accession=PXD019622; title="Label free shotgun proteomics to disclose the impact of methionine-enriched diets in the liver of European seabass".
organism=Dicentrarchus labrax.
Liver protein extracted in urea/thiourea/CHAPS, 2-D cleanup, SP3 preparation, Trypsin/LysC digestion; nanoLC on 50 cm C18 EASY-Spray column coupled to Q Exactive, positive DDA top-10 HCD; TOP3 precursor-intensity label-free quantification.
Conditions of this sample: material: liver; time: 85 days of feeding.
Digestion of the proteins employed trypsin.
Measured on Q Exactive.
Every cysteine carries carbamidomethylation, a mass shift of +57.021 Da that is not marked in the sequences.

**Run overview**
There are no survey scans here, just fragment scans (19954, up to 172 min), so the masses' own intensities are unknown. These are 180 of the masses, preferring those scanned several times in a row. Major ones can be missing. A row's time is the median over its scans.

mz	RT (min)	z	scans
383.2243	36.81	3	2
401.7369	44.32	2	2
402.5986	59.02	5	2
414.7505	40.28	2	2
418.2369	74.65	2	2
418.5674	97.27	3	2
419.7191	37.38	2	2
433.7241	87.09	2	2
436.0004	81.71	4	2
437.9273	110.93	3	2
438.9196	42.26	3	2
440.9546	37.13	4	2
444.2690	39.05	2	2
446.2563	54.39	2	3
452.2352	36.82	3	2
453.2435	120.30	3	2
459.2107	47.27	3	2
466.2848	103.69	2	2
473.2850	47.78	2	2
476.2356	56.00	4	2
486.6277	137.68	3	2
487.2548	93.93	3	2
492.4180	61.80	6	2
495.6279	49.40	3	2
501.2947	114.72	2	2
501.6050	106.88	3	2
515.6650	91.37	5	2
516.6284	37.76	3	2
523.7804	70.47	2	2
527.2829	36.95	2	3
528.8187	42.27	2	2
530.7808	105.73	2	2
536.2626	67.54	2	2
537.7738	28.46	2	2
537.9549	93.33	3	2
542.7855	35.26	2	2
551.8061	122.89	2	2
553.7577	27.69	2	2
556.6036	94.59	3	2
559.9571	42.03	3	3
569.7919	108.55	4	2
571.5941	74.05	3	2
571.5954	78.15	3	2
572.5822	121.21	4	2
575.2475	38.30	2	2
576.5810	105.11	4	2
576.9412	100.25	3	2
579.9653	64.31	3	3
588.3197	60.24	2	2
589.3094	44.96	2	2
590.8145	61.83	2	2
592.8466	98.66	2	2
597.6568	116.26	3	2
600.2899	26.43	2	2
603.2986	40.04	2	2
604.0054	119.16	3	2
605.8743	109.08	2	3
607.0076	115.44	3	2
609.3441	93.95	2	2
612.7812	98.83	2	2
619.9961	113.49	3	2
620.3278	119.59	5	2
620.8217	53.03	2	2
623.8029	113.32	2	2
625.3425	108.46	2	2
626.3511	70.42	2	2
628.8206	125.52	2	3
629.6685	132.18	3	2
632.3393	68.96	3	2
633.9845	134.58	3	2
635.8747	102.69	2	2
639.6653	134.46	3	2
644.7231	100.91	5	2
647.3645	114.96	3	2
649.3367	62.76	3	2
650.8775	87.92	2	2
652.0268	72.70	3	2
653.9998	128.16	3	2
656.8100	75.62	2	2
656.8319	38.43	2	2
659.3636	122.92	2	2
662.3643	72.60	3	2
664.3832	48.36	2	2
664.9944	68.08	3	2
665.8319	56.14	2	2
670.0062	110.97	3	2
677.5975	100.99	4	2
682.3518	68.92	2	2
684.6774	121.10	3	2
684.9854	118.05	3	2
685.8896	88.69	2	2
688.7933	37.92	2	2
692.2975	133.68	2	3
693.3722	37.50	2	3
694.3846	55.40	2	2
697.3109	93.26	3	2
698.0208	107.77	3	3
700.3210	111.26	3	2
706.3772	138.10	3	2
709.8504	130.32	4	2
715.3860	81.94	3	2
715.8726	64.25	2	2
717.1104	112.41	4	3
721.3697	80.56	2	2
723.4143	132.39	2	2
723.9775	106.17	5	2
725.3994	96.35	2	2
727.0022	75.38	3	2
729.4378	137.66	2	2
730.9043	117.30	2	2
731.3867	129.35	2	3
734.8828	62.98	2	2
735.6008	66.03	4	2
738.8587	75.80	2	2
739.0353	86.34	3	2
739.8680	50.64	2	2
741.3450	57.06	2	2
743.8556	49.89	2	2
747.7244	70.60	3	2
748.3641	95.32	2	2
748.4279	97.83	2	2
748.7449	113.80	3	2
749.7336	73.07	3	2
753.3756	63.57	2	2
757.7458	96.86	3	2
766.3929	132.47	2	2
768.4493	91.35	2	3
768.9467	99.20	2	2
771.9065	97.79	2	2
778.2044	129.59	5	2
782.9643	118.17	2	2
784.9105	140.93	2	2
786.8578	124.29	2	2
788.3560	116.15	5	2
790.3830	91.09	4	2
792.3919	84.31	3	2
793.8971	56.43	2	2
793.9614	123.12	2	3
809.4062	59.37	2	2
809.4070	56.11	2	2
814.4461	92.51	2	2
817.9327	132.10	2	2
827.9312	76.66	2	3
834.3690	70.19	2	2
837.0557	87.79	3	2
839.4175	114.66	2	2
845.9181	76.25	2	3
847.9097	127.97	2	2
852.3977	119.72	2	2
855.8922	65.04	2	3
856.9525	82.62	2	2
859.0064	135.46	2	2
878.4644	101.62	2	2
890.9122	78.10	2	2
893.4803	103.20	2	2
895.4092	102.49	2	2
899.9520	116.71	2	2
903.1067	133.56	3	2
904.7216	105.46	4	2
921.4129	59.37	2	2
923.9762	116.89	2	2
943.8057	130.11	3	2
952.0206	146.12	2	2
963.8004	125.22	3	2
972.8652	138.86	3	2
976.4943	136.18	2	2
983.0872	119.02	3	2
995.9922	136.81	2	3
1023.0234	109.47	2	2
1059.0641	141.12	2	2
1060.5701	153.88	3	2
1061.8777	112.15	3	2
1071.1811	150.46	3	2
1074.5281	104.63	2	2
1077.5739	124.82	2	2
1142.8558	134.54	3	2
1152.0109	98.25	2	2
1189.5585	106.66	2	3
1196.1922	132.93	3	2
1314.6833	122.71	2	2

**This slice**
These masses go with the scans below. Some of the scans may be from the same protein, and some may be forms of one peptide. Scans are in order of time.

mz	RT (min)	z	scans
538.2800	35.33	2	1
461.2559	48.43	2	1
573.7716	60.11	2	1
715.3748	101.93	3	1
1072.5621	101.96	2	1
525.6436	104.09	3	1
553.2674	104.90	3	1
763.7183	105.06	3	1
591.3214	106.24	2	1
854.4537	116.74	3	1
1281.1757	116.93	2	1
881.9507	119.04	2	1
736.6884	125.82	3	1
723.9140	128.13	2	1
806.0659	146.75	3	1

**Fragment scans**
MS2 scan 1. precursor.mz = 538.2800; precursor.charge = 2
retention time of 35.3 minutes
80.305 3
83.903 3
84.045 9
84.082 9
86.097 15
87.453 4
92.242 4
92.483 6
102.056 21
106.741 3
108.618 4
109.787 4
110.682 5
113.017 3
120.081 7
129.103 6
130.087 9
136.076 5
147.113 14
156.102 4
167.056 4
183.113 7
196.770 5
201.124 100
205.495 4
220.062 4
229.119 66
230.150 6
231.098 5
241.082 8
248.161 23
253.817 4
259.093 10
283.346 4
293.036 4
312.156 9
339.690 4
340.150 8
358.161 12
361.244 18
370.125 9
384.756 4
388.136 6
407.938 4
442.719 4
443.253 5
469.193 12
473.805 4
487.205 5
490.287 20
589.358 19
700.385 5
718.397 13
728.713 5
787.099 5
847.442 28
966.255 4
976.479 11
Shortlist: {"VEEEVELTK": "very high, 99%"}
Protein: Pyruvate kinase (pklr, A0A8C4GJQ6)
Assigned peaks:
| m/z | ion |
|---|---|
| 201.12 | a2 |
| 229.12 | b2 |
| 847.44 | y7 |
| 248.16 | y2 |
| 102.06 | imm. E |
| 490.29 | y4 |
| 589.36 | y5 |
| 361.24 | y3 |
| 86.10 | imm. L/I |
| 147.11 | y1 |
| 718.40 | y6 |
| 358.16 | b3 |
| 469.19 | b4-H2O |
| 976.48 | y8 |
| 259.09 | EE internal |
| 84.08 | imm. K-NH3 |
| 84.05 | imm. E-H2O |
| 130.09 | y1-NH3 |
| 370.13 | EEE-H2O internal |
| 241.08 | EE-H2O internal |
| 340.15 | b3-H2O |
| 129.10 | y1-H2O |
| 388.14 | EEE internal |
| 230.15 | y2-H2O |
| 231.10 | EE-CO internal |
| 443.25 | VELT internal |
| 700.39 | y6-H2O |
| 487.21 | b4 |

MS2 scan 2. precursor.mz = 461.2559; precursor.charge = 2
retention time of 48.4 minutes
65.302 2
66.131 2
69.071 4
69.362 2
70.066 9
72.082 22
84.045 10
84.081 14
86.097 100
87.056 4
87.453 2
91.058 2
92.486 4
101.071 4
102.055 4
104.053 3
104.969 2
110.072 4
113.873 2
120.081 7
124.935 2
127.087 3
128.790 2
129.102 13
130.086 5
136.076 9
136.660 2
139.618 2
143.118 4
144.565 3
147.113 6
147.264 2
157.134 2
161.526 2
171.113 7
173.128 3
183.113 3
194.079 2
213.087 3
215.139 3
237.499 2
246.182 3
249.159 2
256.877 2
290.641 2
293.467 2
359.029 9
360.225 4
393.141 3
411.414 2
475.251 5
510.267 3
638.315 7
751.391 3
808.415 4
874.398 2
Shortlist: {"IGLYDNVK": "very high, 99%"}
Protein: Dicarboxylate carrier UCP2 (ucp1, A0A8C4F8S6)
Assigned peaks:
| m/z | ion |
|---|---|
| 86.10 | imm. L/I |
| 72.08 | imm. V |
| 84.08 | imm. K-NH3 |
| 129.10 | y1-H2O |
| 136.08 | imm. Y |
| 638.32 | y5 |
| 171.11 | b2 |
| 147.11 | y1 |
| 130.09 | y1-NH3 |
| 475.25 | y4 |
| 808.42 | y7 |
| 143.12 | a2 |
| 360.23 | y3 |
| 87.06 | imm. N |
| 246.18 | y2 |
| 393.14 | YDN internal |
| 751.39 | y6 |

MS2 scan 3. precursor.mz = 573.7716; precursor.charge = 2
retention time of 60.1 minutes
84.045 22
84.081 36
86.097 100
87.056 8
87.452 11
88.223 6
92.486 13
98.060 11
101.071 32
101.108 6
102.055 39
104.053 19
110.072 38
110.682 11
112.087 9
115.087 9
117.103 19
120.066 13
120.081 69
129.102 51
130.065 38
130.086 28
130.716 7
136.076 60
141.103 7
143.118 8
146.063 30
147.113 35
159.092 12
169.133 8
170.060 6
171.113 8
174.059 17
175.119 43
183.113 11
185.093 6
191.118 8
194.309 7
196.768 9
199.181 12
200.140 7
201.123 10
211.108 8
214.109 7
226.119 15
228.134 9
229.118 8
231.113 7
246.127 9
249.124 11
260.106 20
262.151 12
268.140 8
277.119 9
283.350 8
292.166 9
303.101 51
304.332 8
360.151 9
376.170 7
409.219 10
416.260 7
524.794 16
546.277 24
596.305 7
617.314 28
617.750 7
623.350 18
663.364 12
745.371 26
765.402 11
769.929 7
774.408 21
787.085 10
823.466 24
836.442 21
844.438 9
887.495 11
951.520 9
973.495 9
Shortlist: {"(+42.01)-MEVQAHFSR": "very high, 99%"}
Protein: mitogen-activated protein kinase (mapk13, A0A8C4H7M0)
Assigned peaks:
| m/z | ion |
|---|---|
| 120.08 | imm. F |
| 303.10 | b2 |
| 175.12 | y1 |
| 102.06 | imm. E |
| 110.07 | imm. H |
| 101.07 | imm. Q |
| 146.06 | a1 |
| 617.31 | y5 |
| 745.37 | y6 |
| 546.28 | y4 |
| 84.05 | imm. E-H2O |
| 104.05 | imm. M |
| 174.06 | b1 |
| 262.15 | y2 |
| 409.22 | y3 |
| 973.50 | y8 |
| 844.44 | y7 |
| 112.09 | imm. R-NH3 |

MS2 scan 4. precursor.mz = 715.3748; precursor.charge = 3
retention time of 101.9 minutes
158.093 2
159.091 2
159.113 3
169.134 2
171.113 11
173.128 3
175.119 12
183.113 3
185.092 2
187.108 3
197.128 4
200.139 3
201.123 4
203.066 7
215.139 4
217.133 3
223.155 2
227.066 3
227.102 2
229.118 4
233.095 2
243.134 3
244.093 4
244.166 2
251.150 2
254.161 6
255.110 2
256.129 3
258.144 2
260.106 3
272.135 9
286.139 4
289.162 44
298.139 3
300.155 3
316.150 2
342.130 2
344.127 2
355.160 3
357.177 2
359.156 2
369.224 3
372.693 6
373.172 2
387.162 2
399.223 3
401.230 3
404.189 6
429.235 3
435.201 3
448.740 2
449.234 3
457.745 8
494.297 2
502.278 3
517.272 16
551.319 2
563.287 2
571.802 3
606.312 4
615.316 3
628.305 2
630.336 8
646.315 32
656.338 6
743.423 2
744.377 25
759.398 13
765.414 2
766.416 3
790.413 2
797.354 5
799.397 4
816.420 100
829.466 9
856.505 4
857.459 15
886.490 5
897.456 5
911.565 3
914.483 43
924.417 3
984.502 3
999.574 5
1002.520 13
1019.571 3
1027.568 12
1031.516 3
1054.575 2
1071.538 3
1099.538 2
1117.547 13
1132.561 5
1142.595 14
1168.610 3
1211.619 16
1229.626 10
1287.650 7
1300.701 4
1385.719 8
Shortlist: {"RPFTQNLGLDSVGIELDNR": "very high, 99%"}
Protein: Dihydrolipoyl dehydrogenase (dldh, A0A8P4GCD7)
Assigned peaks:
| m/z | ion |
|---|---|
| 816.42 | y7 |
| 289.16 | y2 |
| 914.48 | b8 |
| 646.32 | y5 |
| 744.38 | b6 |
| 517.27 | y4 |
| 1211.62 | b11-H2O |
| 857.46 | b7 |
| 1142.60 | b10 |
| 1117.55 | y10 |
| 759.40 | y6 |
| 1002.52 | y9 |
| 1027.57 | b9 |
| 175.12 | y1 |
| 171.11 | LG internal |
| 1229.63 | b11 |
| 829.47 | a7 |
| 272.14 | y2-NH3 |
| 457.75 | b8++ |
| 1385.72 | b13 |
| 630.34 | b5 |
| 1287.65 | y12 |
| 203.07 | DS internal |
| 372.69 | b6++ |
| 404.19 | y3 |
| 254.16 | b2 |
| 656.34 | b12-NH3++ |
| 897.46 | b8-NH3 |
| 999.57 | a9 |
| 886.49 | a8 |
| 229.12 | LD internal |
| 215.14 | IE-CO internal |
| 799.40 | y7-NH3 |
| 286.14 | GLD internal |
| 201.12 | LD-CO internal |
| 606.31 | b11-H2O++ |
| 615.32 | b11++ |
| 298.14 | LDS-H2O internal |
| 159.11 | SV-CO internal |
| 401.23 | b3 |
| 429.24 | b7++ |
| 243.13 | IE internal |
| 300.16 | GIE internal |
| 187.11 | SV internal |
| 571.80 | b10++ |
| 502.28 | b4 |
| 449.23 | b8-NH3++ |
| 984.50 | y9-H2O |
| 399.22 | LGLD internal |
| 158.09 | y1-NH3 |
| 563.29 | b10-NH3++ |
| 359.16 | DSVG internal |
| 1099.54 | y10-H2O |
| 628.31 | y5-H2O |
| 316.15 | LDS internal |
| 387.16 | y3-NH3 |
| 448.74 | b8-H2O++ |
| 373.17 | GLDS internal |

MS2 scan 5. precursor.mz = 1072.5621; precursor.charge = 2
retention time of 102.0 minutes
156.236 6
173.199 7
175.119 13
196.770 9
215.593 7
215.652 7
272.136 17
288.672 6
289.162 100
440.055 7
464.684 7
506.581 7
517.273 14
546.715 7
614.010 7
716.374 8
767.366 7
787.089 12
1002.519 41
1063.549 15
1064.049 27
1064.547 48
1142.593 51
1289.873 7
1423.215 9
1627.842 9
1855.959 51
The same neutral mass as scan 4, at another charge and at about the same time. Shared peaks include scan 4's b10, y1, y2, y4 and y9.
Shortlist: {"RPFTQNLGLDSVGIELDNR": "low, 60%"}
Protein: Dihydrolipoyl dehydrogenase (dldh, A0A8P4GCD7), if the peptide is right
Assigned peaks:
| m/z | ion |
|---|---|
| 289.16 | y2 |
| 1855.96 | b17 |
| 1142.59 | b10 |
| 1064.55 | precursor-NH3++ isotope |
| 1002.52 | y9 |
| 1064.05 | precursor-NH3++ |
| 272.14 | y2-NH3 |
| 1063.55 | precursor-H2O++ |
| 517.27 | y4 |
| 175.12 | y1 |
| 1627.84 | b15 |

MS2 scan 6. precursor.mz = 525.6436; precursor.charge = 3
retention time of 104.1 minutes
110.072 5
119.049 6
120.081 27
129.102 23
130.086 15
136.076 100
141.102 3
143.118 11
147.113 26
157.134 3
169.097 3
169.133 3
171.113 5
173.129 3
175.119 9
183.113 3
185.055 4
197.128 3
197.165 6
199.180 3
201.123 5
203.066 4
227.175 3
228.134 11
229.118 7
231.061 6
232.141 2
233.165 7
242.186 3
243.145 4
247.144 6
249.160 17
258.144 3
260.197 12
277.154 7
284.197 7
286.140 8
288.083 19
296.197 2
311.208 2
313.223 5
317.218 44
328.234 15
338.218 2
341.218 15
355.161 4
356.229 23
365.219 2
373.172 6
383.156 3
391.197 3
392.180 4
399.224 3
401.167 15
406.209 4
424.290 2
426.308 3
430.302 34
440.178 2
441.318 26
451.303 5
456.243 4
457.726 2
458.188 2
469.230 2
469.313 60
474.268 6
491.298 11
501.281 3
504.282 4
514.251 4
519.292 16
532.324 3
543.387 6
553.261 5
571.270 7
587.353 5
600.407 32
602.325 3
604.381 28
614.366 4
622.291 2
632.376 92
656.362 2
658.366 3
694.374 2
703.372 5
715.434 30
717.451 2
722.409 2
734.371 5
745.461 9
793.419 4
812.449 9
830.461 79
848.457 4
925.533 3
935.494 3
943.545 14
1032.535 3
Shortlist: {"KGGIIYIDDGLIGLK": "very high, 99%"}
Protein: Pyruvate kinase (pklr, A0A8C4GJQ6)
Assigned peaks:
| m/z | ion |
|---|---|
| 136.08 | imm. Y |
| 632.38 | b6 |
| 830.46 | y8 |
| 469.31 | b5 |
| 317.22 | y3 |
| 430.30 | y4 |
| 600.41 | y6 |
| 715.43 | y7 |
| 604.38 | a6 |
| 147.11 | y1 |
| 441.32 | a5 |
| 129.10 | y1-H2O |
| 356.23 | b4 |
| 288.08 | DDG internal |
| 249.16 | IY-CO internal |
| 130.09 | y1-NH3 |
| 328.23 | a4 |
| 401.17 | IDDG internal |
| 341.22 | GGII internal |
| 943.55 | y9 |
| 260.20 | y2 |
| 143.12 | GI-CO internal |
| 228.13 | GGI internal |
| 812.45 | y8-H2O |
| 745.46 | b7 |
| 286.14 | DGL internal |
| 284.20 | GII internal |
| 277.15 | IY internal |
| 229.12 | ID internal |
| 543.39 | y5 |
| 231.06 | DD internal |
| 201.12 | ID-CO internal |
| 171.11 | GI internal |
| 451.30 | b5-H2O |
| 614.37 | b6-H2O |
| 243.15 | b3 |
| 392.18 | YID internal |
| 203.07 | DD-CO internal |
| 199.18 | II-CO internal |
| 169.10 | b2-NH3 |
| 1032.54 | b10 |
| 399.22 | DGLI internal |
| 227.18 | II internal |
| 242.19 | y2-H2O |
| 658.37 | b13++ |
| 925.53 | y9-H2O |
| 338.22 | b4-H2O |

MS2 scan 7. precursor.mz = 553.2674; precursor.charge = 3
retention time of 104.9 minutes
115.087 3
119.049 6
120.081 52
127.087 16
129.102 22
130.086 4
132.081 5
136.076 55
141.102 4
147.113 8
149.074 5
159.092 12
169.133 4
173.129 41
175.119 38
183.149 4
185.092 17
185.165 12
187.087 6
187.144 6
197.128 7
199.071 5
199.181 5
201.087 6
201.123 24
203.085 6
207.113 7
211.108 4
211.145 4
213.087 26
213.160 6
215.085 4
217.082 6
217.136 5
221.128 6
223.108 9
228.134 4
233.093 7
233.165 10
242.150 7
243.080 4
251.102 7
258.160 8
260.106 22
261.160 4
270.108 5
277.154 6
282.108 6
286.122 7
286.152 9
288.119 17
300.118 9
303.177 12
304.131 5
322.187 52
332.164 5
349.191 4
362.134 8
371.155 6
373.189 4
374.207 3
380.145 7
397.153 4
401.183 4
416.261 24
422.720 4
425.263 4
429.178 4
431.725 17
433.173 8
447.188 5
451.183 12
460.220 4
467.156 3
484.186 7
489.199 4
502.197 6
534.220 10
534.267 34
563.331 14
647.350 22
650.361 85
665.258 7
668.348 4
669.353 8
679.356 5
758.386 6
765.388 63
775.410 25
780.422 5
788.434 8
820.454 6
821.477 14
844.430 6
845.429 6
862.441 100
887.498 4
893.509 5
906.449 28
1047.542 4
Shortlist: {"YSEAMTLPDSFIQR": "very high, 99%"}
Protein: Pyruvate kinase (pklr, A0A8C4GJQ6)
Assigned peaks:
| m/z | ion |
|---|---|
| 862.44 | y7 |
| 650.36 | y5 |
| 765.39 | y6 |
| 136.08 | imm. Y |
| 120.08 | imm. F |
| 175.12 | y1 |
| 213.09 | PD internal |
| 416.26 | y3 |
| 431.73 | y7++ |
| 288.12 | SEA internal |
| 185.09 | PD-CO internal |
| 563.33 | y4 |
| 451.18 | b4 |
| 303.18 | y2 |
| 233.17 | FI-CO internal |
| 300.12 | PDS internal |
| 223.11 | a2 |
| 286.15 | y2-NH3 |
| 362.13 | b3-H2O |
| 433.17 | b4-H2O |
| 665.26 | b6-H2O |
| 251.10 | b2 |
| 233.09 | b2-H2O |
| 242.15 | IQ internal |
| 286.12 | AMT-H2O internal |
| 380.15 | b3 |
| 201.09 | EA internal |
| 282.11 | PDS-H2O internal |
| 217.08 | SE internal |
| 203.09 | AM internal |
| 844.43 | y7-H2O |
| 447.19 | PDSF internal |
| 199.07 | SE-H2O internal |
| 270.11 | SEA-H2O internal |
| 304.13 | AMT internal |
| 422.72 | y7-H2O++ |
| 261.16 | FI internal |
| 183.15 | LP-CO internal |
| 211.15 | LP internal |

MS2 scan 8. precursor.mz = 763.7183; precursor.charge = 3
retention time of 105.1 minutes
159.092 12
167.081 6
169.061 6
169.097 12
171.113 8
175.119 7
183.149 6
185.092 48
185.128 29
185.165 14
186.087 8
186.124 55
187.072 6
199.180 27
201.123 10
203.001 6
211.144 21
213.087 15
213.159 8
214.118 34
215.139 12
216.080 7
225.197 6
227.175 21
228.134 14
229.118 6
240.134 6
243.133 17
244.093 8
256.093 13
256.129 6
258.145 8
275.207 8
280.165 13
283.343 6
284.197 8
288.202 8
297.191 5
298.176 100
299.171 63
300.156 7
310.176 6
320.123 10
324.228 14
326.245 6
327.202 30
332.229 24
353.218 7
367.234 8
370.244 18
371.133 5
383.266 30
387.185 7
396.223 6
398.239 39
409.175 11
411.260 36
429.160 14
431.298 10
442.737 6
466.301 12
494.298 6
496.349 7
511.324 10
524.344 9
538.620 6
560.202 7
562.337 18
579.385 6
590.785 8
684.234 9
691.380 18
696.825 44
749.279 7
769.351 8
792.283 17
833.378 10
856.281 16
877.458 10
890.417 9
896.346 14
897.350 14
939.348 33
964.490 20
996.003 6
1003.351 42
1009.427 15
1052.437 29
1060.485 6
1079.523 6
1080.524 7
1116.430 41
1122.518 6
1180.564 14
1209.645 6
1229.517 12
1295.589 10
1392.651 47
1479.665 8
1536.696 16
Shortlist: {"AINVLLEGSPDTDSWEMVGKK": "very high, 99%"}
Protein: Ubiquitin associated protein 2-like (ubap2l, A0A8C4F906)
Assigned peaks:
| m/z | ion |
|---|---|
| 299.17 | b3 |
| 1392.65 | y12 |
| 696.83 | y12++ |
| 398.24 | b4 |
| 327.20 | INV internal |
| 185.13 | b2 |
| 332.23 | y3 |
| 964.49 | y8 |
| 691.38 | y6 |
| 370.24 | a4 |
| 562.34 | y5 |
| 1536.70 | y14 |
| 429.16 | PDTD internal |
| 1180.56 | y10 |
| 159.09 | imm. W |
| 431.30 | y4 |
| 1295.59 | y11 |
| 833.38 | y15++ |
| 877.46 | y7 |
| 511.32 | b5 |
| 590.79 | y10++ |
| 1479.67 | y13 |
| 275.21 | y2 |
| 300.16 | LEG internal |
| 387.19 | LEGS internal |
| 1080.52 | y9 isotope |
| 494.30 | b5-NH3 |
| 1079.52 | y9 |
| 326.25 | VLL internal |

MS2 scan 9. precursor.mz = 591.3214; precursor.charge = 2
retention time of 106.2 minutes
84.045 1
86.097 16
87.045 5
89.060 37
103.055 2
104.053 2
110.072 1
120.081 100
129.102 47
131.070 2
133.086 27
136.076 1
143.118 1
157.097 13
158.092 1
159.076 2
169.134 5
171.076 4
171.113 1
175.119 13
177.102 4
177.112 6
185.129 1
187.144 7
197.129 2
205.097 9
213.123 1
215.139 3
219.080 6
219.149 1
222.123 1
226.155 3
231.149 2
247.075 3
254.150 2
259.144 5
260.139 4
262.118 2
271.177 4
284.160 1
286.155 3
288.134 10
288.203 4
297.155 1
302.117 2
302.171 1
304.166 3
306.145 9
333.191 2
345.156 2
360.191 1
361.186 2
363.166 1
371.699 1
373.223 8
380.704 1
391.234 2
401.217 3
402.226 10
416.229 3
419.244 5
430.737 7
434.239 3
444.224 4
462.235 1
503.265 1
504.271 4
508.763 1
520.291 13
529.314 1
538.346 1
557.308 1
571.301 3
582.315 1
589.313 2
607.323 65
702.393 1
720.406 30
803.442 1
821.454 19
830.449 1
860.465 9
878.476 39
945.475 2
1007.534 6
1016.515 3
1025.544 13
Shortlist: {"GVFGTISTMIR": "very high, 99%"}
Protein: Dicarboxylate carrier UCP2 (ucp1, A0A8C4F8S6)
Assigned peaks:
| m/z | ion |
|---|---|
| 120.08 | imm. F |
| 607.32 | y5 |
| 129.10 | a2 |
| 878.48 | y8 |
| 720.41 | y6 |
| 821.45 | y7 |
| 86.10 | imm. L/I |
| 175.12 | y1 |
| 520.29 | y4 |
| 1025.54 | y9 |
| 157.10 | b2 |
| 402.23 | y7-H2O++ |
| 288.13 | FGT-H2O internal |
| 205.10 | FG internal |
| 306.15 | FGT internal |
| 860.47 | y8-H2O |
| 430.74 | y8-H2O++ |
| 187.14 | TI-CO internal |
| 419.24 | y3 |
| 288.20 | y2 |
| 504.27 | y9-H2O++ |
| 271.18 | y2-NH3 |
| 444.22 | b5-H2O |
| 177.10 | FG-CO internal |
| 304.17 | b3 |
| 434.24 | a5 |
| 286.16 | b3-H2O |
| 215.14 | TI internal |
| 104.05 | imm. M |
| 159.08 | GT internal |
| 361.19 | b4 |
| 589.31 | y5-H2O |
| 197.13 | TI-H2O internal |
| 333.19 | a4 |
| 462.24 | b5 |
| 582.32 | precursor-H2O++ |
| 803.44 | y7-H2O |
| 557.31 | b6-H2O |
| 702.39 | y6-H2O |
| 158.09 | y1-NH3 |
| 302.17 | TIS internal |
| 284.16 | TIS-H2O internal |
| 503.27 | y4-NH3 |

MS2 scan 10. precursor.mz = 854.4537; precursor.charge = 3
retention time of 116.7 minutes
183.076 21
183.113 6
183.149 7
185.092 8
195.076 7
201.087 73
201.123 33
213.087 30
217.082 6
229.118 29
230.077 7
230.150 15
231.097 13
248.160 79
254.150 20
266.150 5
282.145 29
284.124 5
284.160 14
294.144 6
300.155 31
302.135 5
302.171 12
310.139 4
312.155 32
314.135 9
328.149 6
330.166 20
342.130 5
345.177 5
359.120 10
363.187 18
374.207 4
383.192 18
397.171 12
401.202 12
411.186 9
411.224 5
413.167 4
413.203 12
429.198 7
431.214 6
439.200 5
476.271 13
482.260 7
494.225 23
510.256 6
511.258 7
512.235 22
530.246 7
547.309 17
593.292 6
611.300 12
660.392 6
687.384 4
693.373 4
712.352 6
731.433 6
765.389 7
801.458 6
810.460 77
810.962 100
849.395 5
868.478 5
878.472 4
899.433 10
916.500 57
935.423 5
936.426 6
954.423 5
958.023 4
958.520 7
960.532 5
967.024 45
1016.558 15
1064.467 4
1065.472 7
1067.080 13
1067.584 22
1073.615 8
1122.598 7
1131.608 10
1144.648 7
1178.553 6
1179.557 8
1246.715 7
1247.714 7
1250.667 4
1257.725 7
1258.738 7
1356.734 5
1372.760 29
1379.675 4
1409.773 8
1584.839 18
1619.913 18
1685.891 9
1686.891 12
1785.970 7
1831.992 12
Shortlist: {"EAVETVTPDPLYYRPVAIALDTK": "very high, 99%"}
Protein: Pyruvate kinase (pklr, A0A8C4GJQ6)
Assigned peaks:
| m/z | ion |
|---|---|
| 810.96 | y14++ isotope |
| 248.16 | y2 |
| 810.46 | y14++ |
| 201.09 | b2 |
| 916.50 | y16++ |
| 967.02 | y17++ |
| 201.12 | TV internal |
| 312.16 | VET-H2O internal |
| 300.16 | b3 |
| 213.09 | PD internal |
| 229.12 | VE internal |
| 282.15 | b3-H2O |
| 1067.58 | y19++ isotope |
| 512.24 | b5-H2O |
| 183.08 | b2-H2O |
| 330.17 | VET internal |
| 363.19 | y3 |
| 1619.91 | y14 |
| 547.31 | y5 |
| 230.15 | y2-H2O |
| 1016.56 | y18++ |
| 284.16 | TVT-H2O internal |
| 476.27 | y4 |
| 1067.08 | y19++ |
| 231.10 | ET internal |
| 1831.99 | y16 |
| 413.20 | VTPD internal |
| 611.30 | b6-H2O |
| 401.20 | a4 |
| 302.17 | TVT internal |
| 1131.61 | y20++ |
| 314.14 | TPD internal |
| 411.19 | b4-H2O |
| 1409.77 | y12 |
| 185.09 | PD-CO internal |
| 1247.71 | y11 isotope |
| 1246.72 | y11 |
| 429.20 | b4 |
| 958.52 | y17-NH3++ |
| 530.25 | b5 |
| 1122.60 | y20-H2O++ |
| 660.39 | y6 |
| 712.35 | b7-H2O |
| 183.11 | TV-H2O internal |
| 801.46 | y14-H2O++ |
| 217.08 | DT internal |
| 431.21 | ETVT internal |
| 731.43 | y7 |
| 345.18 | y3-H2O |
| 310.14 | PDP internal |
| 374.21 | PLY internal |
| 693.37 | PLYYR internal |
| 958.02 | y17-H2O++ |

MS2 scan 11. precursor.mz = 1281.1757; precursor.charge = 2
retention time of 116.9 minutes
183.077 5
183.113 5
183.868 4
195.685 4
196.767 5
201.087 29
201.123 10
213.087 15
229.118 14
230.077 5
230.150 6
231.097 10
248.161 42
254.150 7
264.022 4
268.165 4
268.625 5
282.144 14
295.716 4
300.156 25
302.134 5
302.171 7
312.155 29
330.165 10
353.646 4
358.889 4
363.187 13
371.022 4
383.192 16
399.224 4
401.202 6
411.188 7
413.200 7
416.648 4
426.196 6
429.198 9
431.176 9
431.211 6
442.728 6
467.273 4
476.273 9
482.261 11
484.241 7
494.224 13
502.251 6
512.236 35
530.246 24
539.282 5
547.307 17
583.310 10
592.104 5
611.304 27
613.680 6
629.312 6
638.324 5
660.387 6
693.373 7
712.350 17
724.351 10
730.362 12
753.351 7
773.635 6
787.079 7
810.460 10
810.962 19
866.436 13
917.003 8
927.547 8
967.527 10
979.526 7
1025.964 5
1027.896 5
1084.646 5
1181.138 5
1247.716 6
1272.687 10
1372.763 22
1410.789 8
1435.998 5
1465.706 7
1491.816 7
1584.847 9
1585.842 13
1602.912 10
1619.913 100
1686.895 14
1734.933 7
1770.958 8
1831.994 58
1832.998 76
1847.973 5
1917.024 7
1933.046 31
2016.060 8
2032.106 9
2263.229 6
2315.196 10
Same neutral mass as scan 10, at another charge and at about the same time. The peaks in common include that scan's y2, y3, y4, y5, y6, y14, y14++ and y16.
Shortlist: {"EAVETVTPDPLYYRPVAIALDTK": "very high, 99%"}
Protein: Pyruvate kinase (pklr, A0A8C4GJQ6)
Assigned peaks:
| m/z | ion |
|---|---|
| 1619.91 | y14 |
| 1833.00 | y16 isotope |
| 1831.99 | y16 |
| 248.16 | y2 |
| 512.24 | b5-H2O |
| 1933.05 | y17 |
| 312.16 | VET-H2O internal |
| 201.09 | b2 |
| 611.30 | b6-H2O |
| 300.16 | b3 |
| 530.25 | b5 |
| 810.96 | y14++ isotope |
| 712.35 | b7-H2O |
| 547.31 | y5 |
| 213.09 | PD internal |
| 229.12 | VE internal |
| 282.14 | b3-H2O |
| 866.44 | b15++ |
| 363.19 | y3 |
| 730.36 | b7 |
| 810.46 | y14++ |
| 201.12 | TV internal |
| 330.17 | VET internal |
| 231.10 | ET internal |
| 429.20 | b4 |
| 476.27 | y4 |
| 2032.11 | y18 |
| 927.55 | y9 |
| 693.37 | PLYYR internal |
| 413.20 | VTPD internal |
| 411.19 | b4-H2O |
| 302.17 | TVT internal |
| 1734.93 | y15 |
| 230.15 | y2-H2O |
| 629.31 | b6 |
| 431.21 | ETVT internal |
| 401.20 | a4 |
| 660.39 | y6 |
| 502.25 | a5 |
| 183.08 | b2-H2O |
| 1181.14 | y21++ |
| 183.11 | TV-H2O internal |
| 399.22 | TVTP internal |
| 268.17 | PVA internal |

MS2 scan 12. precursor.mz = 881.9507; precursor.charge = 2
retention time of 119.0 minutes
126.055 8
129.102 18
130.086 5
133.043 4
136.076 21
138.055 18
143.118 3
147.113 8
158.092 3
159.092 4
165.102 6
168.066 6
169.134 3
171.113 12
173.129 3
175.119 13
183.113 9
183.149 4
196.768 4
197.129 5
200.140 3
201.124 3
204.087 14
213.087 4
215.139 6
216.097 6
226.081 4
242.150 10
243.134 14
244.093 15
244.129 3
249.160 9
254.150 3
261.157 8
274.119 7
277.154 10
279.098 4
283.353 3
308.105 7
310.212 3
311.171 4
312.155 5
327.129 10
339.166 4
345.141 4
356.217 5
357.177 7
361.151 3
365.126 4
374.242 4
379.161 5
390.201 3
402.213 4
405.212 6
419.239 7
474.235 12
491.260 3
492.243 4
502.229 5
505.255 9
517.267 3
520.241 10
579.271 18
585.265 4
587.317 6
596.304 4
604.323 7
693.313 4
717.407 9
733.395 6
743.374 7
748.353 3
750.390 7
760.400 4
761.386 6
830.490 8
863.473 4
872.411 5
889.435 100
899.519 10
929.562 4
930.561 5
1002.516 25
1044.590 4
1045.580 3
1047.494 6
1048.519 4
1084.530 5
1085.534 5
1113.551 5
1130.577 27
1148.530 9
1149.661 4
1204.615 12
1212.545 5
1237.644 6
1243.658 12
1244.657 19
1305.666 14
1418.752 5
Shortlist: {"NETLTCDVLLVCIGR": "high, 90%"}
Protein: Dihydrolipoyl dehydrogenase (dldh, A0A8P4GCD7)
Assigned peaks:
| m/z | ion |
|---|---|
| 244.09 | b2 |
| 1305.67 | y11 |
| 175.12 | y1 |
| 1204.62 | y10 |
| 327.13 | b3-H2O |
| 717.41 | y6 |
| 505.26 | y4 |
| 830.49 | y7 |
| 604.32 | y5 |
| 216.10 | a2 |
| 1418.75 | y12 |
| 930.56 | y8 isotope |
| 929.56 | y8 |
| 1044.59 | y9 |
| 345.14 | b3 |
| 226.08 | b2-H2O |
| 760.40 | y13++ |
| 133.04 | imm. C(cam) |
| 158.09 | y1-NH3 |

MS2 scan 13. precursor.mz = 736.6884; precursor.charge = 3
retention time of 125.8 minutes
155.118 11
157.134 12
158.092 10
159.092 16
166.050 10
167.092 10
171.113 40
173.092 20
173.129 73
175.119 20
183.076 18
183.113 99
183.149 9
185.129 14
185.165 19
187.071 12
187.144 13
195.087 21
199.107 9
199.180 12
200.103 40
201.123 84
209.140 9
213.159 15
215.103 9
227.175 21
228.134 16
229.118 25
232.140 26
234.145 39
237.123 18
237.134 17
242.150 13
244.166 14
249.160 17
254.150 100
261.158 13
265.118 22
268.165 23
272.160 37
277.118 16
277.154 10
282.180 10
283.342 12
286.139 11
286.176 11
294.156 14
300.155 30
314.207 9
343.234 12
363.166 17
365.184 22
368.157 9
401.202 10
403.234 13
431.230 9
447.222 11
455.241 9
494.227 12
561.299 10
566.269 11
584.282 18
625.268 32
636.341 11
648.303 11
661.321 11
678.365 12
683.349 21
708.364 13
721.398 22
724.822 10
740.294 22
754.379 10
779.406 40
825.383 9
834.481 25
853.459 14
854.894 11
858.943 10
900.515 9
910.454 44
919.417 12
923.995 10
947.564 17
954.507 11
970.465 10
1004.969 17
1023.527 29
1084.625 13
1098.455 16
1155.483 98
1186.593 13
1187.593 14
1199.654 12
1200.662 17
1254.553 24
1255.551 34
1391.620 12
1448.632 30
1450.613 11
Shortlist: {"VTAVEFLGHVGGMGIDMEMSK": "very high, 99%"}
Protein: Dihydrolipoyl dehydrogenase (dldh, A0A8P4GCD7)
Assigned peaks:
| m/z | ion |
|---|---|
| 254.15 | b3-H2O |
| 183.11 | b2-H2O |
| 1155.48 | y11 |
| 201.12 | b2 |
| 173.13 | a2 |
| 234.15 | y2 |
| 272.16 | b3 |
| 1255.55 | y12 isotope |
| 625.27 | y5 |
| 300.16 | AVE internal |
| 1448.63 | y14 |
| 1254.55 | y12 |
| 740.29 | y6 |
| 365.18 | y3 |
| 1098.46 | y10 |
| 244.17 | a3 |
| 294.16 | GHV internal |
| 494.23 | y4 |
| 1391.62 | y13 |
| 919.42 | y17++ |
| 447.22 | AVEF internal |
| 854.89 | y16++ |
| 954.51 | b9 |
| 286.14 | GID internal |
| 724.82 | y14++ |
| 401.20 | TAVE internal |
| 455.24 | FLGH internal |

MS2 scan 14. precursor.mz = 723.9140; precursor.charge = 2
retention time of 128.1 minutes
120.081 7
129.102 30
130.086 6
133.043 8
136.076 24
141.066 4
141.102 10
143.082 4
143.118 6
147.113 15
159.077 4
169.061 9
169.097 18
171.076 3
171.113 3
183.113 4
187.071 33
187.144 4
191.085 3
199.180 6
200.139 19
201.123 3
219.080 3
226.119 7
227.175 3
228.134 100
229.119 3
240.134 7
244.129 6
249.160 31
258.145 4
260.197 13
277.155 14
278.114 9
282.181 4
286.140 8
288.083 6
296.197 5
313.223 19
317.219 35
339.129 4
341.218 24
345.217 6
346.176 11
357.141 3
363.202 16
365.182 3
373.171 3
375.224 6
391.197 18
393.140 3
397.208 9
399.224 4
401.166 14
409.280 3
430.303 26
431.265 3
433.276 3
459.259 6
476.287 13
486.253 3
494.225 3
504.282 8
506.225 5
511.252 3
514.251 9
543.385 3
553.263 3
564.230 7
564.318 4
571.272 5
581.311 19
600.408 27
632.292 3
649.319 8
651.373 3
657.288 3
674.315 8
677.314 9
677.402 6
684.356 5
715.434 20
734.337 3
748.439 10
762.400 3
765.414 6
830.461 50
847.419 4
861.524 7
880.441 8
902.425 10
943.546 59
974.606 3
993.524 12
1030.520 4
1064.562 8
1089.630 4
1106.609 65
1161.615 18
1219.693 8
Relative to scan 6, the neutral mass is about 128.10 Da lighter. Recurring here: scan 6's y2, y3, y4, y5, y6, y7, y8 and y9. Shifted by that mass: that scan's b4 to 228.13 (b3 here), b5 to 341.22 (b4 here), b6 to 504.28 (b5 here).
Shortlist: {"GGIIYIDDGLIGLK": "very high, 99%"}
Protein: Pyruvate kinase (pklr, A0A8C4GJQ6)
Assigned peaks:
| m/z | ion |
|---|---|
| 228.13 | b3 |
| 1106.61 | y10 |
| 943.55 | y9 |
| 830.46 | y8 |
| 317.22 | y3 |
| 249.16 | IY-CO internal |
| 129.10 | y1-H2O |
| 600.41 | y6 |
| 430.30 | y4 |
| 136.08 | imm. Y |
| 341.22 | b4 |
| 715.43 | y7 |
| 313.22 | a4 |
| 200.14 | a3 |
| 147.11 | y1 |
| 401.17 | IDDG internal |
| 277.16 | IY internal |
| 476.29 | a5 |
| 260.20 | y2 |
| 1219.69 | y11 |
| 504.28 | b5 |
| 143.12 | GI-CO internal |
| 199.18 | II-CO internal |
| 288.08 | DDG internal |
| 130.09 | y1-NH3 |
| 399.22 | DGLI internal |
| 847.42 | b8 |
| 201.12 | ID-CO internal |
| 229.12 | ID internal |
| 171.11 | GI internal |
| 543.39 | y5 |
| 227.18 | II internal |
Looks chimeric with: EGVPALDNYLDKL (2+), giving b2 187.07, b3 286.14, y3 375.22, y5 651.37, y6 765.41, y7 880.44, y8 993.52, y9 1064.56, y10 1161.62

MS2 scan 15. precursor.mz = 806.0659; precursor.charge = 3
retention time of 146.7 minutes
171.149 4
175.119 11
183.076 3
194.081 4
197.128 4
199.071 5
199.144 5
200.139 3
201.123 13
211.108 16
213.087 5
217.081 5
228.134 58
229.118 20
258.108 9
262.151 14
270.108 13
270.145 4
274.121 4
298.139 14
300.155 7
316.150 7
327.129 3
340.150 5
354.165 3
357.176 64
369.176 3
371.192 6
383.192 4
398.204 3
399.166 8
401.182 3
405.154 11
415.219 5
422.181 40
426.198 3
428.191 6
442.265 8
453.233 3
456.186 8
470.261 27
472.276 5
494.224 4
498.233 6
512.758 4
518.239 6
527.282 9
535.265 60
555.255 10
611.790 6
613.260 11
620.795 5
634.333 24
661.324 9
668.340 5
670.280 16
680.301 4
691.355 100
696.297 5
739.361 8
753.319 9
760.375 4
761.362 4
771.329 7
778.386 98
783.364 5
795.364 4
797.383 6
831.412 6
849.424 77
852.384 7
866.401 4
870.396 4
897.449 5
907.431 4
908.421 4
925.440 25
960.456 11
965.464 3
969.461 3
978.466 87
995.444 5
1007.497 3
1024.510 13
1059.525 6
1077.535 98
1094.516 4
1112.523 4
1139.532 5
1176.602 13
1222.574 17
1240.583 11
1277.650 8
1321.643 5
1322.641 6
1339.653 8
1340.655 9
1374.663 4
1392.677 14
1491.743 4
Shortlist: {"VQEIGPDWVDTVVEASGVLCSR": "very high, 99%"}
Protein: Pyruvate kinase (pklr, A0A8C4GJQ6)
Assigned peaks:
| m/z | ion |
|---|---|
| 691.36 | y6 |
| 1077.54 | y10 |
| 778.39 | y7 |
| 978.47 | y9 |
| 849.42 | y8 |
| 357.18 | b3 |
| 535.27 | y4 |
| 228.13 | b2 |
| 422.18 | y3 |
| 470.26 | b4 |
| 925.44 | b8 |
| 634.33 | y5 |
| 229.12 | VE internal |
| 1222.57 | b11-H2O |
| 211.11 | b2-NH3 |
| 1392.68 | y13 |
| 298.14 | VDT-H2O internal |
| 262.15 | y2 |
| 201.12 | TV internal |
| 1024.51 | b9 |
| 1176.60 | y11 |
| 270.11 | GPD internal |
| 960.46 | y9-H2O |
| 405.15 | y3-NH3 |
| 613.26 | PDWVD internal |
| 1240.58 | b11 |
| 175.12 | y1 |
| 258.11 | QE internal |
| 527.28 | b5 |
| 1340.66 | b12 isotope |
| 442.27 | a4 |
| 399.17 | PDW internal |
| 1339.65 | b12 |
| 739.36 | b7 |
| 456.19 | GPDW internal |
| 1277.65 | y12 |
| 300.16 | EIG internal |
| 316.15 | VDT internal |
| 1059.53 | y10-H2O |
| 518.24 | y4-NH3 |
| 498.23 | PDWV internal |
| 1322.64 | b12-H2O isotope |
| 371.19 | QEI internal |
| 831.41 | y8-H2O |
| 213.09 | PD internal |
| 199.07 | DT-H2O internal |
| 415.22 | VDTV internal |
| 199.14 | VV internal |
| 1139.53 | b10 |
| 1321.64 | b12-H2O |
| 217.08 | DT internal |
| 340.15 | b3-NH3 |
| 897.45 | a8 |
| 1491.74 | y14 |
| 1374.66 | y13-H2O |
| 171.15 | VV-CO internal |
| 274.12 | LC internal |
| 907.43 | b8-H2O |
| 908.42 | b8-NH3 |
| 383.19 | IGPD internal |
| 761.36 | y7-NH3 |
| 760.38 | y7-H2O |
| 401.18 | DWV internal |
| 453.23 | b4-NH3 |
| 200.14 | a2 |

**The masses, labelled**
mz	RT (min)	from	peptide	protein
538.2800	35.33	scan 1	VEEEVELTK	pklr
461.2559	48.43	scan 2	IGLYDNVK	ucp1
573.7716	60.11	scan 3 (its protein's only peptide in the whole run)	(+42.01)-MEVQAHFSR	mapk13 (rests on one peptide)
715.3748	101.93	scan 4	RPFTQNLGLDSVGIELDNR	dldh
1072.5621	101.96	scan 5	RPFTQNLGLDSVGIELDNR (uncertain)	dldh, if the peptide is right
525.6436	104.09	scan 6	KGGIIYIDDGLIGLK	pklr
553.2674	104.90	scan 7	YSEAMTLPDSFIQR	pklr
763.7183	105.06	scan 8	AINVLLEGSPDTDSWEMVGKK	ubap2l
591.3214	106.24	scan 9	GVFGTISTMIR	ucp1
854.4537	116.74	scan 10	EAVETVTPDPLYYRPVAIALDTK	pklr
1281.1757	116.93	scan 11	EAVETVTPDPLYYRPVAIALDTK	pklr
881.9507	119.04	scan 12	NETLTCDVLLVCIGR	dldh
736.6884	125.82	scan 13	VTAVEFLGHVGGMGIDMEMSK	dldh
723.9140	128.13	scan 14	GGIIYIDDGLIGLK	pklr
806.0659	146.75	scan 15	VQEIGPDWVDTVVEASGVLCSR	pklr

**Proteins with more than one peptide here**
- Scans 1, 6, 7, 10, 11, 14 and 15: 6 peptides of Pyruvate kinase (pklr, A0A8C4GJQ6). These scans cover residues 47-60, 138-160, 173-181 and 215-251 of its 577 residues.
- Scans 2 and 9: 2 peptides of Dicarboxylate carrier UCP2 (ucp1, A0A8C4F8S6). These scans cover residues 57-67 and 93-100 of its 310 residues.
- Scans 4, 12 and 13: 3 peptides of Dihydrolipoyl dehydrogenase (dldh, A0A8P4GCD7). These scans cover residues 238-258 and 300-333 of its 508 residues. Scan 5 may belong here too.